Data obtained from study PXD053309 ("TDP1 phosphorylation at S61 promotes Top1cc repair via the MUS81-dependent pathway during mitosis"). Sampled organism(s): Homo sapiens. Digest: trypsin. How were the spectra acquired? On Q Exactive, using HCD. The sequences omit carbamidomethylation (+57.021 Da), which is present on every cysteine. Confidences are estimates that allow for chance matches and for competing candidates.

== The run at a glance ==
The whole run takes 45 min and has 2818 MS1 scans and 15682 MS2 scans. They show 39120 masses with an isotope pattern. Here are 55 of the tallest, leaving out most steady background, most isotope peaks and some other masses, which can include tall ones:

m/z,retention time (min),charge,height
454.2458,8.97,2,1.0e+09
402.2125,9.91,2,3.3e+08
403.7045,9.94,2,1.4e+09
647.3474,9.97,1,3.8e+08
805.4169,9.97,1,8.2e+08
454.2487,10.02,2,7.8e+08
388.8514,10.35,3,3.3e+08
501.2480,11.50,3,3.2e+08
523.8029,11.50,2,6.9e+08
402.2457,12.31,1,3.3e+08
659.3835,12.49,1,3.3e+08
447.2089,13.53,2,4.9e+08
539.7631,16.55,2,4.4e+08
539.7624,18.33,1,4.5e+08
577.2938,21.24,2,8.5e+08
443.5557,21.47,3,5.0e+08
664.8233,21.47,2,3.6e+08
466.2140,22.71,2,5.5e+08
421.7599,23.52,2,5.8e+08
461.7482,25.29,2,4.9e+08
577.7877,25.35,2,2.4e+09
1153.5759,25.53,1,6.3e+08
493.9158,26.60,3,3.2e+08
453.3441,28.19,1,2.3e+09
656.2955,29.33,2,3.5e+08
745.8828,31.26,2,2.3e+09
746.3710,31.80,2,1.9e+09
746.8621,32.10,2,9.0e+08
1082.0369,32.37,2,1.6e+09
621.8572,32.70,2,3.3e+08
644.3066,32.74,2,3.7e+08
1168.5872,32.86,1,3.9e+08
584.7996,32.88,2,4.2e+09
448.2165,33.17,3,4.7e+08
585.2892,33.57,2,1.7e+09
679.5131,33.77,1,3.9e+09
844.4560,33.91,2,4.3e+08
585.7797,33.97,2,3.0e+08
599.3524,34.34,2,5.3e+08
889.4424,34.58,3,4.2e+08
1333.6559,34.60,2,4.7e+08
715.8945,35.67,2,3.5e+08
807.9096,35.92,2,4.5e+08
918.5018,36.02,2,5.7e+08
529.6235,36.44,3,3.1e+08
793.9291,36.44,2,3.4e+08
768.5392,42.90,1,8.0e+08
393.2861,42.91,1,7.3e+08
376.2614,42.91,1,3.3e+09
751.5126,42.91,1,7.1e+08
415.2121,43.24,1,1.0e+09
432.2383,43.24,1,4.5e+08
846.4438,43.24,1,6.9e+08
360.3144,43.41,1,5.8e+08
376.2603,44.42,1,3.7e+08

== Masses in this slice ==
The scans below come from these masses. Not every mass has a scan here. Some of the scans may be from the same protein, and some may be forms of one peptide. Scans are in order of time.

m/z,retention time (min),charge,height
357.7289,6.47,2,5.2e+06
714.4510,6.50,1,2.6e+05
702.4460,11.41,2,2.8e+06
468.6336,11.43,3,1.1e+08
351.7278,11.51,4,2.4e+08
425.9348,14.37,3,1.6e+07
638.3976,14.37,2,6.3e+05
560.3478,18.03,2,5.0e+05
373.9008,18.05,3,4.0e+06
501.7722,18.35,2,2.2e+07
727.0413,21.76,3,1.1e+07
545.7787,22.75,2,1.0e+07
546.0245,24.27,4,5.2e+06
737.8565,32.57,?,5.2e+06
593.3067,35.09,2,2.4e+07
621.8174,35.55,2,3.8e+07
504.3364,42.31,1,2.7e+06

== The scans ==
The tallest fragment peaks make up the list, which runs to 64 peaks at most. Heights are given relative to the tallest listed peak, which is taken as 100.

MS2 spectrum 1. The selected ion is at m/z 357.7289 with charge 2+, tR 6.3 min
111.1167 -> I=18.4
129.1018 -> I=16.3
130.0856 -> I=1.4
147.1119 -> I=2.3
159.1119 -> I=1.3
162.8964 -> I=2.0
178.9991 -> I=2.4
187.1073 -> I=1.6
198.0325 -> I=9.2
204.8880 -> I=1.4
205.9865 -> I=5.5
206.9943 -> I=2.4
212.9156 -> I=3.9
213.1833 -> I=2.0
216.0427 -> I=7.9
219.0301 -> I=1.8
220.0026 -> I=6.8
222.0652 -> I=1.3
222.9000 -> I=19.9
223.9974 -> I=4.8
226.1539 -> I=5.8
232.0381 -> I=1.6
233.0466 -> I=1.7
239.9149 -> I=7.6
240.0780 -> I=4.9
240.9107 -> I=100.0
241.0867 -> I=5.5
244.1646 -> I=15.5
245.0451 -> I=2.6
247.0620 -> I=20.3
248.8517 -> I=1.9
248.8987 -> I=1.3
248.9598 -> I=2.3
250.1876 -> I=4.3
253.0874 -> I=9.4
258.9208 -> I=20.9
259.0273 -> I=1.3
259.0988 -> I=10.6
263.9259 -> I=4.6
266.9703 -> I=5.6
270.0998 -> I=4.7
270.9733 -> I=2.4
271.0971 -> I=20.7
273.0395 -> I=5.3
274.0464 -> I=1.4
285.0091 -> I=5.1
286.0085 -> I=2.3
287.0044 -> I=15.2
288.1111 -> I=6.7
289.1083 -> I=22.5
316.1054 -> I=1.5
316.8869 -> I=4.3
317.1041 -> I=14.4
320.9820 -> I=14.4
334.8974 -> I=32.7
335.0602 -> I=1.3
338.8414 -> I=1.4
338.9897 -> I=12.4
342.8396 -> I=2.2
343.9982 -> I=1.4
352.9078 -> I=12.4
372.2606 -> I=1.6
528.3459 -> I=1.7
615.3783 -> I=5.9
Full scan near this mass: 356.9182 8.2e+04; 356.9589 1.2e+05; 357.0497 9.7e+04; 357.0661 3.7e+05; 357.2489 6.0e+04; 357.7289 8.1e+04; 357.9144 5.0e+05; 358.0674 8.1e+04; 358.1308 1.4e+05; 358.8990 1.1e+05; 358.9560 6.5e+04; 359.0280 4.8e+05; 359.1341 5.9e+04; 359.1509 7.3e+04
Sequence: VSGVKPK, probability 90%
From: Tyrosyl-DNA phosphodiesterase 1 (TDP1, Q9NUW8)
Ion assignments:
| m/z | ion |
|---|---|
| 147.1119 | y1 |
| 244.1646 | y2 |
| 372.2606 | y3 |
| 528.3459 | y5 |
| 615.3783 | y6 |
| 187.1073 | b2 |
| 129.1018 | y1-H2O |
| 130.0856 | y1-NH3 |
| 226.1539 | y2-H2O |
| 159.1119 | a2 |

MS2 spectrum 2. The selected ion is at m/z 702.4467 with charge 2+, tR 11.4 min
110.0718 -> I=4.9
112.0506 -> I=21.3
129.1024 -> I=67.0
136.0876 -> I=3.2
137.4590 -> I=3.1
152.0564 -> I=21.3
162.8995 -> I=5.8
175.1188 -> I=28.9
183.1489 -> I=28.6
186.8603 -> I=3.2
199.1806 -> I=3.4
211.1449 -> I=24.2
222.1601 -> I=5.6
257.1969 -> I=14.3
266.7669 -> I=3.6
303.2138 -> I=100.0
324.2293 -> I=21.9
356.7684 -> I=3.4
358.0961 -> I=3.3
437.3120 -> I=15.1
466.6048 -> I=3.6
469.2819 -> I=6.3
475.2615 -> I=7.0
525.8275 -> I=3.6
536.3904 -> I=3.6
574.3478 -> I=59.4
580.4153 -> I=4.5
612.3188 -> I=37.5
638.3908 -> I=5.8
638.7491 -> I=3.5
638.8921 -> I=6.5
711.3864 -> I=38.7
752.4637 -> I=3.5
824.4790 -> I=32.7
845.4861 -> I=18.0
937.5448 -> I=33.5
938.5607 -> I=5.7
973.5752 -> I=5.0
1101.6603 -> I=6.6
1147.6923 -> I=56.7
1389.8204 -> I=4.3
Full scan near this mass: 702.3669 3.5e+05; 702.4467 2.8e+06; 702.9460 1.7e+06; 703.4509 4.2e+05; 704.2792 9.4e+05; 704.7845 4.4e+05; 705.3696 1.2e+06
Sequence: KKPILLVHGDKR, probability 99%
From: Tyrosyl-DNA phosphodiesterase 1 (TDP1, Q9NUW8)
Ion assignments:
| m/z | ion |
|---|---|
| 175.1188 | y1 |
| 303.2138 | y2 |
| 475.2615 | y4 |
| 612.3188 | y5 |
| 711.3864 | y6 |
| 824.4790 | y7 |
| 937.5448 | y8 |
| 469.2819 | y8++ |
| 525.8275 | y9++ |
| 1147.6923 | y10 |
| 574.3478 | y10++ |
| 638.3908 | y11++ |
| 257.1969 | b2 |
| 580.4153 | b5 |
| 1101.6603 | b10 |
| 183.1489 | int PI-CO |
| 211.1449 | int PI |
| 324.2293 | int PIL |
| 437.3120 | int PILL |
| 110.0718 | immonium H |
| 638.8921 | y11++ M+1 |

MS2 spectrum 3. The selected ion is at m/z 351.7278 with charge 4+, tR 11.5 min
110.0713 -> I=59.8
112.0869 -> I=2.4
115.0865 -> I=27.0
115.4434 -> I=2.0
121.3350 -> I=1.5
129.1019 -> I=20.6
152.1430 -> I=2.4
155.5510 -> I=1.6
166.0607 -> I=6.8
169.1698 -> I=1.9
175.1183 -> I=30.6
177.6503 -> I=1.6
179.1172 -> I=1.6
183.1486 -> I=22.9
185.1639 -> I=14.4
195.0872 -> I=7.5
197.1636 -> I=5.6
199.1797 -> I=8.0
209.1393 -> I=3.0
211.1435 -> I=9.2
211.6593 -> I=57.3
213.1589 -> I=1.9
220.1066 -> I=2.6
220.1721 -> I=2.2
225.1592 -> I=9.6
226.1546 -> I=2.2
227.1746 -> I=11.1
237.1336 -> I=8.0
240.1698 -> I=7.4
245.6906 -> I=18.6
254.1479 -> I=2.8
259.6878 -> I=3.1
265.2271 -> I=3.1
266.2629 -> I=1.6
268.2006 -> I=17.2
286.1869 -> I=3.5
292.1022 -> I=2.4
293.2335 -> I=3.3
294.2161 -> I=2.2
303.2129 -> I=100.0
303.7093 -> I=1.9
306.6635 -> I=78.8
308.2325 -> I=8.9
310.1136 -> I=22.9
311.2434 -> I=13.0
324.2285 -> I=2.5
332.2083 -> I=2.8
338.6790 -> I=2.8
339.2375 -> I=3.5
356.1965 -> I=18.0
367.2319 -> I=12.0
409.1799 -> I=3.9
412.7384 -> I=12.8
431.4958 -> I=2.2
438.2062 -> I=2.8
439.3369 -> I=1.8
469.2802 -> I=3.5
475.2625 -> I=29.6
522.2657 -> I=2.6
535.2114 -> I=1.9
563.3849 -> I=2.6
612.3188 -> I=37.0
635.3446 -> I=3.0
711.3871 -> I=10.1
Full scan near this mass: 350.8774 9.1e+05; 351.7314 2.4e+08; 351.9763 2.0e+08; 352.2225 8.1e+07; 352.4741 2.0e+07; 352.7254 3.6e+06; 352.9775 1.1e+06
The same neutral mass as scan 2, in a different charge state and at about the same time. The peaks in common include that scan's y1, y2, y4, y5, y6 and y8++.
Sequence: KKPILLVHGDKR, probability 99%
From: Tyrosyl-DNA phosphodiesterase 1 (TDP1, Q9NUW8)
Ion assignments:
| m/z | ion |
|---|---|
| 175.1183 | y1 |
| 303.2129 | y2 |
| 475.2625 | y4 |
| 612.3188 | y5 |
| 306.6635 | y5++ |
| 711.3871 | y6 |
| 356.1965 | y6++ |
| 412.7384 | y7++ |
| 469.2802 | y8++ |
| 129.1019 | b2++ |
| 286.1869 | y2-NH3 |
| 240.1698 | b2-NH3 |
| 563.3849 | b5-NH3 |
| 183.1486 | int PI-CO |
| 185.1639 | int LV-CO |
| 195.0872 | int HG |
| 199.1797 | int IL-CO |
| 209.1393 | int VH-CO |
| 211.1435 | int PI |
| 213.1589 | int LV |
| 226.1546 | int KP |
| 227.1746 | int IL |
| 237.1336 | int VH |
| 310.1136 | int HGD |
| 324.2285 | int PIL |
| 339.2375 | int KPI |
| 409.1799 | int VHGD |
| 438.2062 | int HGDK |
| 110.0713 | immonium H |
| 112.0869 | immonium R-NH3 |

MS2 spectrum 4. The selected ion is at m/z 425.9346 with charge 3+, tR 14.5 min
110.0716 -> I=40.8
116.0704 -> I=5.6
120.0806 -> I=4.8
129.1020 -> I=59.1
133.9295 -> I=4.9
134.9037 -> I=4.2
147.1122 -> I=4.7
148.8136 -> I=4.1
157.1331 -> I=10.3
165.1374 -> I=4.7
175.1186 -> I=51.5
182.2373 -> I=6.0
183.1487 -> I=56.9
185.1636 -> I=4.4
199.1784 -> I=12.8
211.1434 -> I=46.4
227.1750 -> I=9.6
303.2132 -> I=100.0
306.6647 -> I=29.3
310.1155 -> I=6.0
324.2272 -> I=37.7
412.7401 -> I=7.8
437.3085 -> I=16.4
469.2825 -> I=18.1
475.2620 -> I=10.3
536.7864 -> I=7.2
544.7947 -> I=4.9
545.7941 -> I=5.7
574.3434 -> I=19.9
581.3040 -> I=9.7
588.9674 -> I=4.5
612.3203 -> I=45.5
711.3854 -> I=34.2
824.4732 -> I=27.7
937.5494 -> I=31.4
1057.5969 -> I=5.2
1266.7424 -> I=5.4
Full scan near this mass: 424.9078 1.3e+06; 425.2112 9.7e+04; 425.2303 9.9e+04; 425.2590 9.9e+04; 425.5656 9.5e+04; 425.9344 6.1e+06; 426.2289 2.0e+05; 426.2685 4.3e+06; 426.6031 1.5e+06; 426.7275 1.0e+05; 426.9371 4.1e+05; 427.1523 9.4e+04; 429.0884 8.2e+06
Compared with scan 2, the neutral mass is about 128.10 Da lighter. The peaks in common include that scan's y1, y2, y4, y5, y6, y7, y8 and y8++.
Sequence: KPILLVHGDKR, probability 99%
From: Tyrosyl-DNA phosphodiesterase 1 (TDP1, Q9NUW8)
Ion assignments:
| m/z | ion |
|---|---|
| 175.1186 | y1 |
| 303.2132 | y2 |
| 475.2620 | y4 |
| 612.3203 | y5 |
| 306.6647 | y5++ |
| 711.3854 | y6 |
| 824.4732 | y7 |
| 412.7401 | y7++ |
| 937.5494 | y8 |
| 469.2825 | y8++ |
| 324.2272 | b6-NH3++ |
| 183.1487 | int PI-CO |
| 199.1784 | int IL-CO |
| 211.1434 | int PI |
| 227.1750 | int IL |
| 310.1155 | int HGD |
| 437.3085 | int PILL |
| 110.0716 | immonium H |

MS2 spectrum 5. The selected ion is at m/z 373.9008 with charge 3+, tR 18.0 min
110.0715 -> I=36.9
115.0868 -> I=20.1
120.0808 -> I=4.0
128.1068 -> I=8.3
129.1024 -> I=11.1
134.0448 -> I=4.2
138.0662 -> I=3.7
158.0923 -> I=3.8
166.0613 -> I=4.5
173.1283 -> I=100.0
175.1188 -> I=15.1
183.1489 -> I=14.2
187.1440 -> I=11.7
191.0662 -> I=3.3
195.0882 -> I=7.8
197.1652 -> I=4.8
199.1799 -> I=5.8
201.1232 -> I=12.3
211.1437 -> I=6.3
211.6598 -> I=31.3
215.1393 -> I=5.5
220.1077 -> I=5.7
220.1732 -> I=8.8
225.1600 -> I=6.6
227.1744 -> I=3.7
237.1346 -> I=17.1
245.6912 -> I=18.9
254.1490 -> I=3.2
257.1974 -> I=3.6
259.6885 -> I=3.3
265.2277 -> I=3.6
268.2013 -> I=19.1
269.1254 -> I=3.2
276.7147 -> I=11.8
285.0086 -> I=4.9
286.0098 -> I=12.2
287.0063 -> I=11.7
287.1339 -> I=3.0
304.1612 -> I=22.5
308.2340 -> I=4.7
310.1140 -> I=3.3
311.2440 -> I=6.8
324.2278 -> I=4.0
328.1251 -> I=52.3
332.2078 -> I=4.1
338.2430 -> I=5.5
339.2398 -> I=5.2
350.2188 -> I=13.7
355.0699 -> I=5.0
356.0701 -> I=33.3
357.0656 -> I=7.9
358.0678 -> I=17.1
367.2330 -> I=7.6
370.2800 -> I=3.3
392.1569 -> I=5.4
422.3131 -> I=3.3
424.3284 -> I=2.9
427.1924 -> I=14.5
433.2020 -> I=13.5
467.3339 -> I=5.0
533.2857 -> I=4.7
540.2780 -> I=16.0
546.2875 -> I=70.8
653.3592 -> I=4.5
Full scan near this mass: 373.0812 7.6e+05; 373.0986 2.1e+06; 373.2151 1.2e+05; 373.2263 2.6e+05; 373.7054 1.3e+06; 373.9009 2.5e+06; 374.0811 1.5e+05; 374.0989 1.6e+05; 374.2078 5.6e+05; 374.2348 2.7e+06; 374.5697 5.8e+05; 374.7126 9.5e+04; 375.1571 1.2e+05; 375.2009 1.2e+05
Compared with scan 2, this peptide measures about 284.20 Da lighter. The peaks in common include that scan's b2. Shifted by that mass: scan 2's y4 to 191.0662 (y2 here), y5 to 328.1251 (y3 here), y6 to 427.1924 (y4 here), y7 to 540.2780 (y5 here), y8 to 653.3592 (y6 here).
Sequence: KKPILLVHGD, probability 99%
From: Tyrosyl-DNA phosphodiesterase 1 (TDP1, Q9NUW8)
Ion assignments:
| m/z | ion |
|---|---|
| 134.0448 | y1 |
| 191.0662 | y2 |
| 328.1251 | y3 |
| 427.1924 | y4 |
| 540.2780 | y5 |
| 653.3592 | y6 |
| 257.1974 | b2 |
| 129.1024 | b2++ |
| 467.3339 | b4 |
| 310.1140 | y3-H2O |
| 324.2278 | int PIL |
| 339.2398 | int KPI |
| 350.2188 | int LVH |
| 110.0715 | immonium H |

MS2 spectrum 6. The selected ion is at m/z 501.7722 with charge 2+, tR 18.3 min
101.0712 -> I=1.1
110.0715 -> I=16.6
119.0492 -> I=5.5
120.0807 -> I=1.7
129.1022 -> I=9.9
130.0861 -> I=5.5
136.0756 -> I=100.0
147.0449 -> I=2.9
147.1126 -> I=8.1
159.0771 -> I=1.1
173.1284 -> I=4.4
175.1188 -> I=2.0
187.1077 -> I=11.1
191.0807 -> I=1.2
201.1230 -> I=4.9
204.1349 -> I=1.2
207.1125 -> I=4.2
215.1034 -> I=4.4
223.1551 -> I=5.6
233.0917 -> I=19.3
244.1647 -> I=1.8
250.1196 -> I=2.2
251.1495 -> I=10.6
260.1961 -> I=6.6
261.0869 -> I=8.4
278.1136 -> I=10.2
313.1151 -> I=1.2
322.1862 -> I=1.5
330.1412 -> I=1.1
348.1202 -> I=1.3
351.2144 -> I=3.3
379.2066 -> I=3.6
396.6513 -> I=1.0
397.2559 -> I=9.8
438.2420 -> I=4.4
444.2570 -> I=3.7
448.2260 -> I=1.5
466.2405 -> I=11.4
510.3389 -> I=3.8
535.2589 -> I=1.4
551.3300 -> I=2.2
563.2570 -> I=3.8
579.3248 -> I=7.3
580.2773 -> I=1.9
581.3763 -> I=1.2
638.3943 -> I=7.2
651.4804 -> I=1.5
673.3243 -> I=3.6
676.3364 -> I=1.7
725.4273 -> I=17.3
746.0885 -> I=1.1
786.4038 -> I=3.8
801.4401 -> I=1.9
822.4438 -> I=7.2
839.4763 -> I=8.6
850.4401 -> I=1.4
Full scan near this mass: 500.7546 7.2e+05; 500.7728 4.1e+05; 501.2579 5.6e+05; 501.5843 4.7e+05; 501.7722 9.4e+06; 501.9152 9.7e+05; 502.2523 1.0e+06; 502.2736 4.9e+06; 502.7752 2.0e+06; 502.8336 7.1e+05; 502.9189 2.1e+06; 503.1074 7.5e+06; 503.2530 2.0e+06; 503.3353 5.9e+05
Sequence: YNSGALHIK, probability 99%
From: Tyrosyl-DNA phosphodiesterase 1 (TDP1, Q9NUW8)
Ion assignments:
| m/z | ion |
|---|---|
| 147.1126 | y1 |
| 260.1961 | y2 |
| 397.2559 | y3 |
| 510.3389 | y4 |
| 581.3763 | y5 |
| 638.3943 | y6 |
| 725.4273 | y7 |
| 839.4763 | y8 |
| 278.1136 | b2 |
| 129.1022 | y1-H2O |
| 130.0861 | y1-NH3 |
| 822.4438 | y8-NH3 |
| 261.0869 | b2-NH3 |
| 348.1202 | b3-NH3 |
| 250.1196 | a2 |
| 223.1551 | int LH-CO |
| 251.1495 | int LH |
| 322.1862 | int ALH |
| 330.1412 | int NSGA |
| 379.2066 | int GALH |
| 110.0715 | immonium H |
| 136.0756 | immonium Y |

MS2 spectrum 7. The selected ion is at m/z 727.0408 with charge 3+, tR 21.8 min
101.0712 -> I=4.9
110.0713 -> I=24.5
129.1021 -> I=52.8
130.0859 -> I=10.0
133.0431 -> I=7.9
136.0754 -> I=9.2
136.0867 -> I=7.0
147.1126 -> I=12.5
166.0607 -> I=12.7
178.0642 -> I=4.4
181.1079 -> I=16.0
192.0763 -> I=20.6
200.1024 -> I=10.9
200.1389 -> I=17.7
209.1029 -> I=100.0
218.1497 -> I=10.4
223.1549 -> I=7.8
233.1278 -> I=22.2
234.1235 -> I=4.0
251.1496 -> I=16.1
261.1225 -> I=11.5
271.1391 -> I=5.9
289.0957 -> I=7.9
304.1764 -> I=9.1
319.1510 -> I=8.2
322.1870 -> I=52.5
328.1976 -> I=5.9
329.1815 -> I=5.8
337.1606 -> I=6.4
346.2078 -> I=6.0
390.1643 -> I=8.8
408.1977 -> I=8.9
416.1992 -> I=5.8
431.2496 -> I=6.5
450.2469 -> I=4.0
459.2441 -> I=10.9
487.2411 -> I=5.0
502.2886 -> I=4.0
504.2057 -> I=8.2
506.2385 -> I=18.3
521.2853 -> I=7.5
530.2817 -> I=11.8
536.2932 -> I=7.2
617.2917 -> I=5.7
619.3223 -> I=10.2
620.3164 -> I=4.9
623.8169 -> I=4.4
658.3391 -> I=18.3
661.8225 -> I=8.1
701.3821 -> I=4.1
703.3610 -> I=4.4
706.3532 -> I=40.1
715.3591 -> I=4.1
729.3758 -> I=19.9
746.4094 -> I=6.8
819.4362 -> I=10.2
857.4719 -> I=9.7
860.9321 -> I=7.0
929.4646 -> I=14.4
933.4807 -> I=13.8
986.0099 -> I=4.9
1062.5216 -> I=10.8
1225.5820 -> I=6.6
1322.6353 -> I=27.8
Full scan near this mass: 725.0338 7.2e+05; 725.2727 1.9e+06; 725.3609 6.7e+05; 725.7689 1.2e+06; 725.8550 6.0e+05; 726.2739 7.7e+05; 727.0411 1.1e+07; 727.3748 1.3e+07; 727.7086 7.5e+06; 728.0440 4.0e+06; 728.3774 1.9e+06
Sequence: AHLHAQAKPYENISLCQAK, probability 99%
From: Tyrosyl-DNA phosphodiesterase 1 (TDP1, Q9NUW8)
Ion assignments:
| m/z | ion |
|---|---|
| 147.1126 | y1 |
| 218.1497 | y2 |
| 346.2078 | y3 |
| 506.2385 | y4 |
| 619.3223 | y5 |
| 706.3532 | y6 |
| 819.4362 | y7 |
| 933.4807 | y8 |
| 1062.5216 | y9 |
| 1225.5820 | y10 |
| 1322.6353 | y11 |
| 661.8225 | y11++ |
| 860.9321 | y15++ |
| 929.4646 | y16++ |
| 986.0099 | y17++ |
| 703.3610 | y18+++ |
| 209.1029 | b2 |
| 322.1870 | b3 |
| 459.2441 | b4 |
| 530.2817 | b5 |
| 658.3391 | b6 |
| 729.3758 | b7 |
| 857.4719 | b8 |
| 623.8169 | b11++ |
| 129.1021 | y1-H2O |
| 130.0859 | y1-NH3 |
| 200.1389 | y2-H2O |
| 328.1976 | y3-H2O |
| 329.1815 | y3-NH3 |
| 304.1764 | b3-H2O |
| 181.1079 | a2 |
| 431.2496 | a4 |
| 502.2886 | a5 |
| 701.3821 | a7 |
| 200.1024 | int AQ |
| 223.1549 | int HL-CO |
| 233.1278 | int PY-CO |
| 251.1496 | int HL |
| 261.1225 | int PY |
| 271.1391 | int AQA |
| 289.0957 | int CQ |
| 337.1606 | int HAQ |
| 390.1643 | int PYE |
| 408.1977 | int HAQA |
| 450.2469 | int LHAQ |
| 504.2057 | int PYEN |
| 617.2917 | int PYENI |
| 101.0712 | immonium Q |
| 110.0713 | immonium H |
| 133.0431 | immonium C(cam) |
| 136.0754 | immonium Y |

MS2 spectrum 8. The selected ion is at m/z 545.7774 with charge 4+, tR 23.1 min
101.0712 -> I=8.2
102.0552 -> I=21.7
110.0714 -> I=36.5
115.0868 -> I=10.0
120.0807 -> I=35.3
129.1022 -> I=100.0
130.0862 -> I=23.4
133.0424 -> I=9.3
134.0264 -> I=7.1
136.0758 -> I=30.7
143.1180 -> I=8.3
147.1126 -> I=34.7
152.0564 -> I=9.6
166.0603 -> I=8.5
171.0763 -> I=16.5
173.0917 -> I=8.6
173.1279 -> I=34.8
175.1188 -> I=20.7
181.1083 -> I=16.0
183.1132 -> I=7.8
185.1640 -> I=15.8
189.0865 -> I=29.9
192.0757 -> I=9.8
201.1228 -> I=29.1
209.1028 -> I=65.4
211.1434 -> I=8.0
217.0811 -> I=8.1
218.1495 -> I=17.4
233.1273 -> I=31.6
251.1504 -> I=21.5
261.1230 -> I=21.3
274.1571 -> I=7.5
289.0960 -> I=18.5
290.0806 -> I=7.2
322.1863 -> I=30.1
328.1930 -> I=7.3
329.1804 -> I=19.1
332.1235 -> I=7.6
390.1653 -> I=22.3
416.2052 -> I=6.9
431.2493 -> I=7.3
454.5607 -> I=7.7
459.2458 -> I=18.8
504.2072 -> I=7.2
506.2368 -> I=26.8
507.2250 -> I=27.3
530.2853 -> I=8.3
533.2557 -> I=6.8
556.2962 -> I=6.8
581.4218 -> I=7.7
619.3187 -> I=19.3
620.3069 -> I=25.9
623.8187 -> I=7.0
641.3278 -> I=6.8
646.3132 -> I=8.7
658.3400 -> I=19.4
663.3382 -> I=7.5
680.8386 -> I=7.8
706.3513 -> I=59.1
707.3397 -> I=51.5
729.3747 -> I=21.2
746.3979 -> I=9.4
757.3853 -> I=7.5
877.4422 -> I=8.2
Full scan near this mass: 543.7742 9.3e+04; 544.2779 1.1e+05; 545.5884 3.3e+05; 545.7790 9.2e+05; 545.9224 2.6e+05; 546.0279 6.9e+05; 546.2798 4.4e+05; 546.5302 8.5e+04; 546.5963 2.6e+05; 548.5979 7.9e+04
Compared with scan 7, the neutral mass is about 0.98 Da heavier. Recurring here: that scan's b3, b4, b5, b6, b7, b11++, y1 and y2. Shifted by that mass: scan 7's y4 to 507.2250, y5 to 620.3069, y6 to 707.3397.
Sequence: AHLHAQAKPYENISLCQ[Deamidated]AK, probability 70% / AHLHAQAKPYENISLCQAK isolated at M+1, probability 20%
From: Tyrosyl-DNA phosphodiesterase 1 (TDP1, Q9NUW8)
Ion assignments (first sequence):
| m/z | ion |
|---|---|
| 147.1126 | y1 |
| 218.1495 | y2 |
| 507.2250 | y4 |
| 620.3069 | y5 |
| 707.3397 | y6 |
| 209.1028 | b2 |
| 322.1863 | b3 |
| 459.2458 | b4 |
| 530.2853 | b5 |
| 658.3400 | b6 |
| 729.3747 | b7 |
| 623.8187 | b11++ |
| 680.8386 | b12++ |
| 129.1022 | y1-H2O |
| 130.0862 | y1-NH3 |
| 201.1228 | y2-NH3 |
| 329.1804 | y3-H2O |
| 181.1083 | a2 |
| 431.2493 | a4 |
| 390.1653 | int PYE |
| 504.2072 | int PYEN |
| 101.0712 | immonium Q |
| 102.0552 | immonium E |
| 110.0714 | immonium H |
| 133.0424 | immonium C(cam) |
| 136.0758 | immonium Y |

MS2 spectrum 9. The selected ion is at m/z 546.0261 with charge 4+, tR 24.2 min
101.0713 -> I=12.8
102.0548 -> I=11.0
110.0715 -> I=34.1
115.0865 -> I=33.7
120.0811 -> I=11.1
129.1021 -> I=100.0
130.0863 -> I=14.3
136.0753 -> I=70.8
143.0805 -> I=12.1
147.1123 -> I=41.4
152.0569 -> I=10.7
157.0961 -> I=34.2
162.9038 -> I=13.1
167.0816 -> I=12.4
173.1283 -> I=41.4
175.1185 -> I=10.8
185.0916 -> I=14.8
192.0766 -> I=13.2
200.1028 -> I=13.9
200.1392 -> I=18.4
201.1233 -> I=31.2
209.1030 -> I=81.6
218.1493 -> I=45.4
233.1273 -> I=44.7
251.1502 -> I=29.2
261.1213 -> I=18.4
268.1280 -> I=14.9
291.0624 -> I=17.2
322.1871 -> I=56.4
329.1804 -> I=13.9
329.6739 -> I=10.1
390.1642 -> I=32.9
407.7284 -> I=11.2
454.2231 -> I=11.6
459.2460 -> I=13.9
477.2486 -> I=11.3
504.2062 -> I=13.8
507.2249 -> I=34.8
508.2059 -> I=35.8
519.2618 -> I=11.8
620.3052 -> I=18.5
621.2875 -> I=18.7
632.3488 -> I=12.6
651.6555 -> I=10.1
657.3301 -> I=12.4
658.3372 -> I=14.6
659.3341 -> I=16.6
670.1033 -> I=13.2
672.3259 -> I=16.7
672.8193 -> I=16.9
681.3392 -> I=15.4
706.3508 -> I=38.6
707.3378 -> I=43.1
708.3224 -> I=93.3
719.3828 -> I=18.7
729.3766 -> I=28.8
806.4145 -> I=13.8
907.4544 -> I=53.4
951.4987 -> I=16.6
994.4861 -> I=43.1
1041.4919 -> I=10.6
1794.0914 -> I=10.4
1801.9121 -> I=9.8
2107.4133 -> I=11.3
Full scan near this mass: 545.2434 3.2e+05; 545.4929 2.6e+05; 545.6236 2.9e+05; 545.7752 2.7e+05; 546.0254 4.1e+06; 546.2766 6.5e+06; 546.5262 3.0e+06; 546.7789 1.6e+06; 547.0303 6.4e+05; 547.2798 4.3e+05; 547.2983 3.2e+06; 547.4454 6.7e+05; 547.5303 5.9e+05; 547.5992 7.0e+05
Against scan 7, this peptide measures about 1.97 Da heavier. The peaks in common include that scan's b2, b3, b4, b6, b7, y1 and y2.
Sequence: AHLHAQAKPYEN[Deamidated]ISLCQ[Deamidated]AK, probability 75% / AHLHAQAKPYENISLCQ[Deamidated]AK isolated at M+1, probability 15%
From: Tyrosyl-DNA phosphodiesterase 1 (TDP1, Q9NUW8)
Ion assignments (first sequence):
| m/z | ion |
|---|---|
| 147.1123 | y1 |
| 218.1493 | y2 |
| 507.2249 | y4 |
| 620.3052 | y5 |
| 707.3378 | y6 |
| 209.1030 | b2 |
| 322.1871 | b3 |
| 459.2460 | b4 |
| 658.3372 | b6 |
| 329.6739 | b6++ |
| 729.3766 | b7 |
| 129.1021 | y1-H2O |
| 130.0863 | y1-NH3 |
| 200.1392 | y2-H2O |
| 201.1233 | y2-NH3 |
| 329.1804 | y3-H2O |
| 672.3259 | b12-H2O++ |
| 672.8193 | b12-NH3++ |
| 390.1642 | int PYE |
| 101.0713 | immonium Q |
| 102.0548 | immonium E |
| 110.0715 | immonium H |
| 136.0753 | immonium Y |

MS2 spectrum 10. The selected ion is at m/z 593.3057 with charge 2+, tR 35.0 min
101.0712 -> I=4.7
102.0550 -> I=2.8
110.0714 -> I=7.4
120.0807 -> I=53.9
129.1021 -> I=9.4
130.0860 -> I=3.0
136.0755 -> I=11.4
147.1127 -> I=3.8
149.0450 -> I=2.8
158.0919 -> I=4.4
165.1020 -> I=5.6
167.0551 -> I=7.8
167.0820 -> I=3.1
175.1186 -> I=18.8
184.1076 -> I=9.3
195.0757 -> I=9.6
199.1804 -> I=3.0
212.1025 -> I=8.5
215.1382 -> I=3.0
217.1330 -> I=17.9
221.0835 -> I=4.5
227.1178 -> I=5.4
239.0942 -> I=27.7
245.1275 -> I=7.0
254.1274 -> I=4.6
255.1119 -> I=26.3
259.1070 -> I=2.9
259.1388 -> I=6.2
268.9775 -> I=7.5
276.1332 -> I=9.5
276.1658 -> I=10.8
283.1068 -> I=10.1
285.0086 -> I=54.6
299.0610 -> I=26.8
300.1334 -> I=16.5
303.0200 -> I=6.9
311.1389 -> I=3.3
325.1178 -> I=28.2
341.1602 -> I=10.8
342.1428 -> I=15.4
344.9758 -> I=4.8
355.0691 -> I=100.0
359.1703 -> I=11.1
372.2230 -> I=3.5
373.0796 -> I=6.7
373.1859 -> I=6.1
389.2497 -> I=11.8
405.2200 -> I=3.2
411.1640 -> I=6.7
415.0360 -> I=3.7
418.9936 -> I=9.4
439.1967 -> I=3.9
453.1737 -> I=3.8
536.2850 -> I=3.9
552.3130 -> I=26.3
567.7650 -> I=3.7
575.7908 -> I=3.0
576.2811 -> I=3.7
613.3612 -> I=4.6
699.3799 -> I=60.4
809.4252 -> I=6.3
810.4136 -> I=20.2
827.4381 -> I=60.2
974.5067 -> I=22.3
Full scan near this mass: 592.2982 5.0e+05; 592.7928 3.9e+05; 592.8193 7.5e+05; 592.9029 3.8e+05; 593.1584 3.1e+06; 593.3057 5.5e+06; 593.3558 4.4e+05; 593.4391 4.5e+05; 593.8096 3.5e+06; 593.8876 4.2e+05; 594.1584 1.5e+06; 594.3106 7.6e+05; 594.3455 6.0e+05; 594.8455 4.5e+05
Sequence: NPFQFYLTR, probability 99%
From: Tyrosyl-DNA phosphodiesterase 1 (TDP1, Q9NUW8)
Ion assignments:
| m/z | ion |
|---|---|
| 175.1186 | y1 |
| 276.1658 | y2 |
| 389.2497 | y3 |
| 552.3130 | y4 |
| 699.3799 | y5 |
| 827.4381 | y6 |
| 974.5067 | y7 |
| 536.2850 | y8++ |
| 212.1025 | b2 |
| 359.1703 | b3 |
| 158.0919 | y1-NH3 |
| 259.1388 | y2-NH3 |
| 372.2230 | y3-NH3 |
| 809.4252 | y6-H2O |
| 810.4136 | y6-NH3 |
| 405.2200 | y6-H2O++ |
| 195.0757 | b2-NH3 |
| 341.1602 | b3-H2O |
| 342.1428 | b3-NH3 |
| 184.1076 | a2 |
| 215.1382 | int LT |
| 217.1330 | int PF-CO |
| 245.1275 | int PF |
| 276.1332 | int FQ |
| 311.1389 | int FY |
| 373.1859 | int PFQ |
| 439.1967 | int QFY |
| 101.0712 | immonium Q |
| 120.0807 | immonium F |
| 136.0755 | immonium Y |

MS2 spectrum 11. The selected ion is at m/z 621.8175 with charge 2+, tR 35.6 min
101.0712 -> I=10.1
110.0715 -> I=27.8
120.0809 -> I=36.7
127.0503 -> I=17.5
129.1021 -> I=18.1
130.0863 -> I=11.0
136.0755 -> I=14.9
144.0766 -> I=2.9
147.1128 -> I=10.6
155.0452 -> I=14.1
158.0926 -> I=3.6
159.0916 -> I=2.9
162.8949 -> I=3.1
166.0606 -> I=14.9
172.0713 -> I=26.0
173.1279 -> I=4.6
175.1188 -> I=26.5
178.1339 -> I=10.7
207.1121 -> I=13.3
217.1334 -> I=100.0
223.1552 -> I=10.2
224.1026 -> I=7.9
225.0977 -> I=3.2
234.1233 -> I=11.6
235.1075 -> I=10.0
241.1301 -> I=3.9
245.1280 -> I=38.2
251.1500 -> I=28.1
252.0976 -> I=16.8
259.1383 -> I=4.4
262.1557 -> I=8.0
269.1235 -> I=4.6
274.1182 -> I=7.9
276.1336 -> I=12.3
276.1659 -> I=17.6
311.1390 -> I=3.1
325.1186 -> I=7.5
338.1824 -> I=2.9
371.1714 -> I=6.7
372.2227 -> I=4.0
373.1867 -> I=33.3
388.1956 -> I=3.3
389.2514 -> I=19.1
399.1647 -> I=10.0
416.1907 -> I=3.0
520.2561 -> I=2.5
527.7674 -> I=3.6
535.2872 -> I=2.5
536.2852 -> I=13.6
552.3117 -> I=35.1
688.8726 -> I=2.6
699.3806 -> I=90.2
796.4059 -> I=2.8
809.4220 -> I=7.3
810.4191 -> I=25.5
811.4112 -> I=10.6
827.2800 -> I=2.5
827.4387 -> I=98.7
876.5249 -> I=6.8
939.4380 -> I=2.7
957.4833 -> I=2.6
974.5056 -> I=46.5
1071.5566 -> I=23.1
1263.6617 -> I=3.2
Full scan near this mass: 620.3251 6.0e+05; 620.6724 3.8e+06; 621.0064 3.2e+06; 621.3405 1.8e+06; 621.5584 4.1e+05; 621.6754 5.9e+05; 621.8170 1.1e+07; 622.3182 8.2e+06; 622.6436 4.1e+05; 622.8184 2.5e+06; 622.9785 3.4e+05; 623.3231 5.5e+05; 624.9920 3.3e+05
Against scan 10, this peptide measures about 57.02 Da heavier. The peaks in common include scan 10's y1, y2, y3, y4, y5, y6, y7 and y8++. Moved by the same mass: scan 10's b2 to 269.1235 (b3 here), b3 to 416.1907 (b4 here).
Sequence: GNPFQFYLTR, probability 99%
From: Tyrosyl-DNA phosphodiesterase 1 (TDP1, Q9NUW8)
Ion assignments:
| m/z | ion |
|---|---|
| 175.1188 | y1 |
| 276.1659 | y2 |
| 389.2514 | y3 |
| 552.3117 | y4 |
| 699.3806 | y5 |
| 827.4387 | y6 |
| 974.5056 | y7 |
| 1071.5566 | y8 |
| 536.2852 | y8++ |
| 172.0713 | b2 |
| 269.1235 | b3 |
| 416.1907 | b4 |
| 158.0926 | y1-NH3 |
| 259.1383 | y2-NH3 |
| 372.2227 | y3-NH3 |
| 535.2872 | y4-NH3 |
| 809.4220 | y6-H2O |
| 810.4191 | y6-NH3 |
| 957.4833 | y7-NH3 |
| 527.7674 | y8-NH3++ |
| 155.0452 | b2-NH3 |
| 252.0976 | b3-NH3 |
| 399.1647 | b4-NH3 |
| 144.0766 | a2 |
| 241.1301 | a3 |
| 388.1956 | a4 |
| 217.1334 | int PF-CO |
| 245.1280 | int PF |
| 276.1336 | int FQ |
| 311.1390 | int FY |
| 373.1867 | int PFQ |
| 520.2561 | int PFQF |
| 796.4059 | int PFQFYL |
| 101.0712 | immonium Q |
| 120.0809 | immonium F |
| 136.0755 | immonium Y |

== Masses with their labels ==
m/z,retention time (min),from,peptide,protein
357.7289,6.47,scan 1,VSGVKPK,TDP1
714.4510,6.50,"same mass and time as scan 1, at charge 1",VSGVKPK,TDP1
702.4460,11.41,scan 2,KKPILLVHGDKR,TDP1
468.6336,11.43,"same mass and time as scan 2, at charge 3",KKPILLVHGDKR,TDP1
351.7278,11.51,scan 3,KKPILLVHGDKR,TDP1
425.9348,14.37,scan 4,KPILLVHGDKR,TDP1
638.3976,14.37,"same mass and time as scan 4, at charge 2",KPILLVHGDKR,TDP1
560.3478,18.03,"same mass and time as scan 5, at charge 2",KKPILLVHGD,TDP1
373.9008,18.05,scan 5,KKPILLVHGD,TDP1
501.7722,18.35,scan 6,YNSGALHIK,TDP1
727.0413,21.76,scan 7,AHLHAQAKPYENISLCQAK,TDP1
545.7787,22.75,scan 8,AHLHAQAKPYENISLCQ[Deamidated]AK (uncertain),TDP1
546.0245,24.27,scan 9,AHLHAQAKPYEN[Deamidated]ISLCQ[Deamidated]AK (uncertain),TDP1
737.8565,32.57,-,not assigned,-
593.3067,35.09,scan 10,NPFQFYLTR,TDP1
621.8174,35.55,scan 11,GNPFQFYLTR,TDP1
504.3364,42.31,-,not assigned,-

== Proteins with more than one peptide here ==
- Scans 1, 2, 3, 4, 5, 6, 7, 8, 9, 10 and 11: 8 peptides of Tyrosyl-DNA phosphodiesterase 1 (TDP1, Q9NUW8). These scans cover residues 161-186, 221-232 and 236-254 of its 608 residues.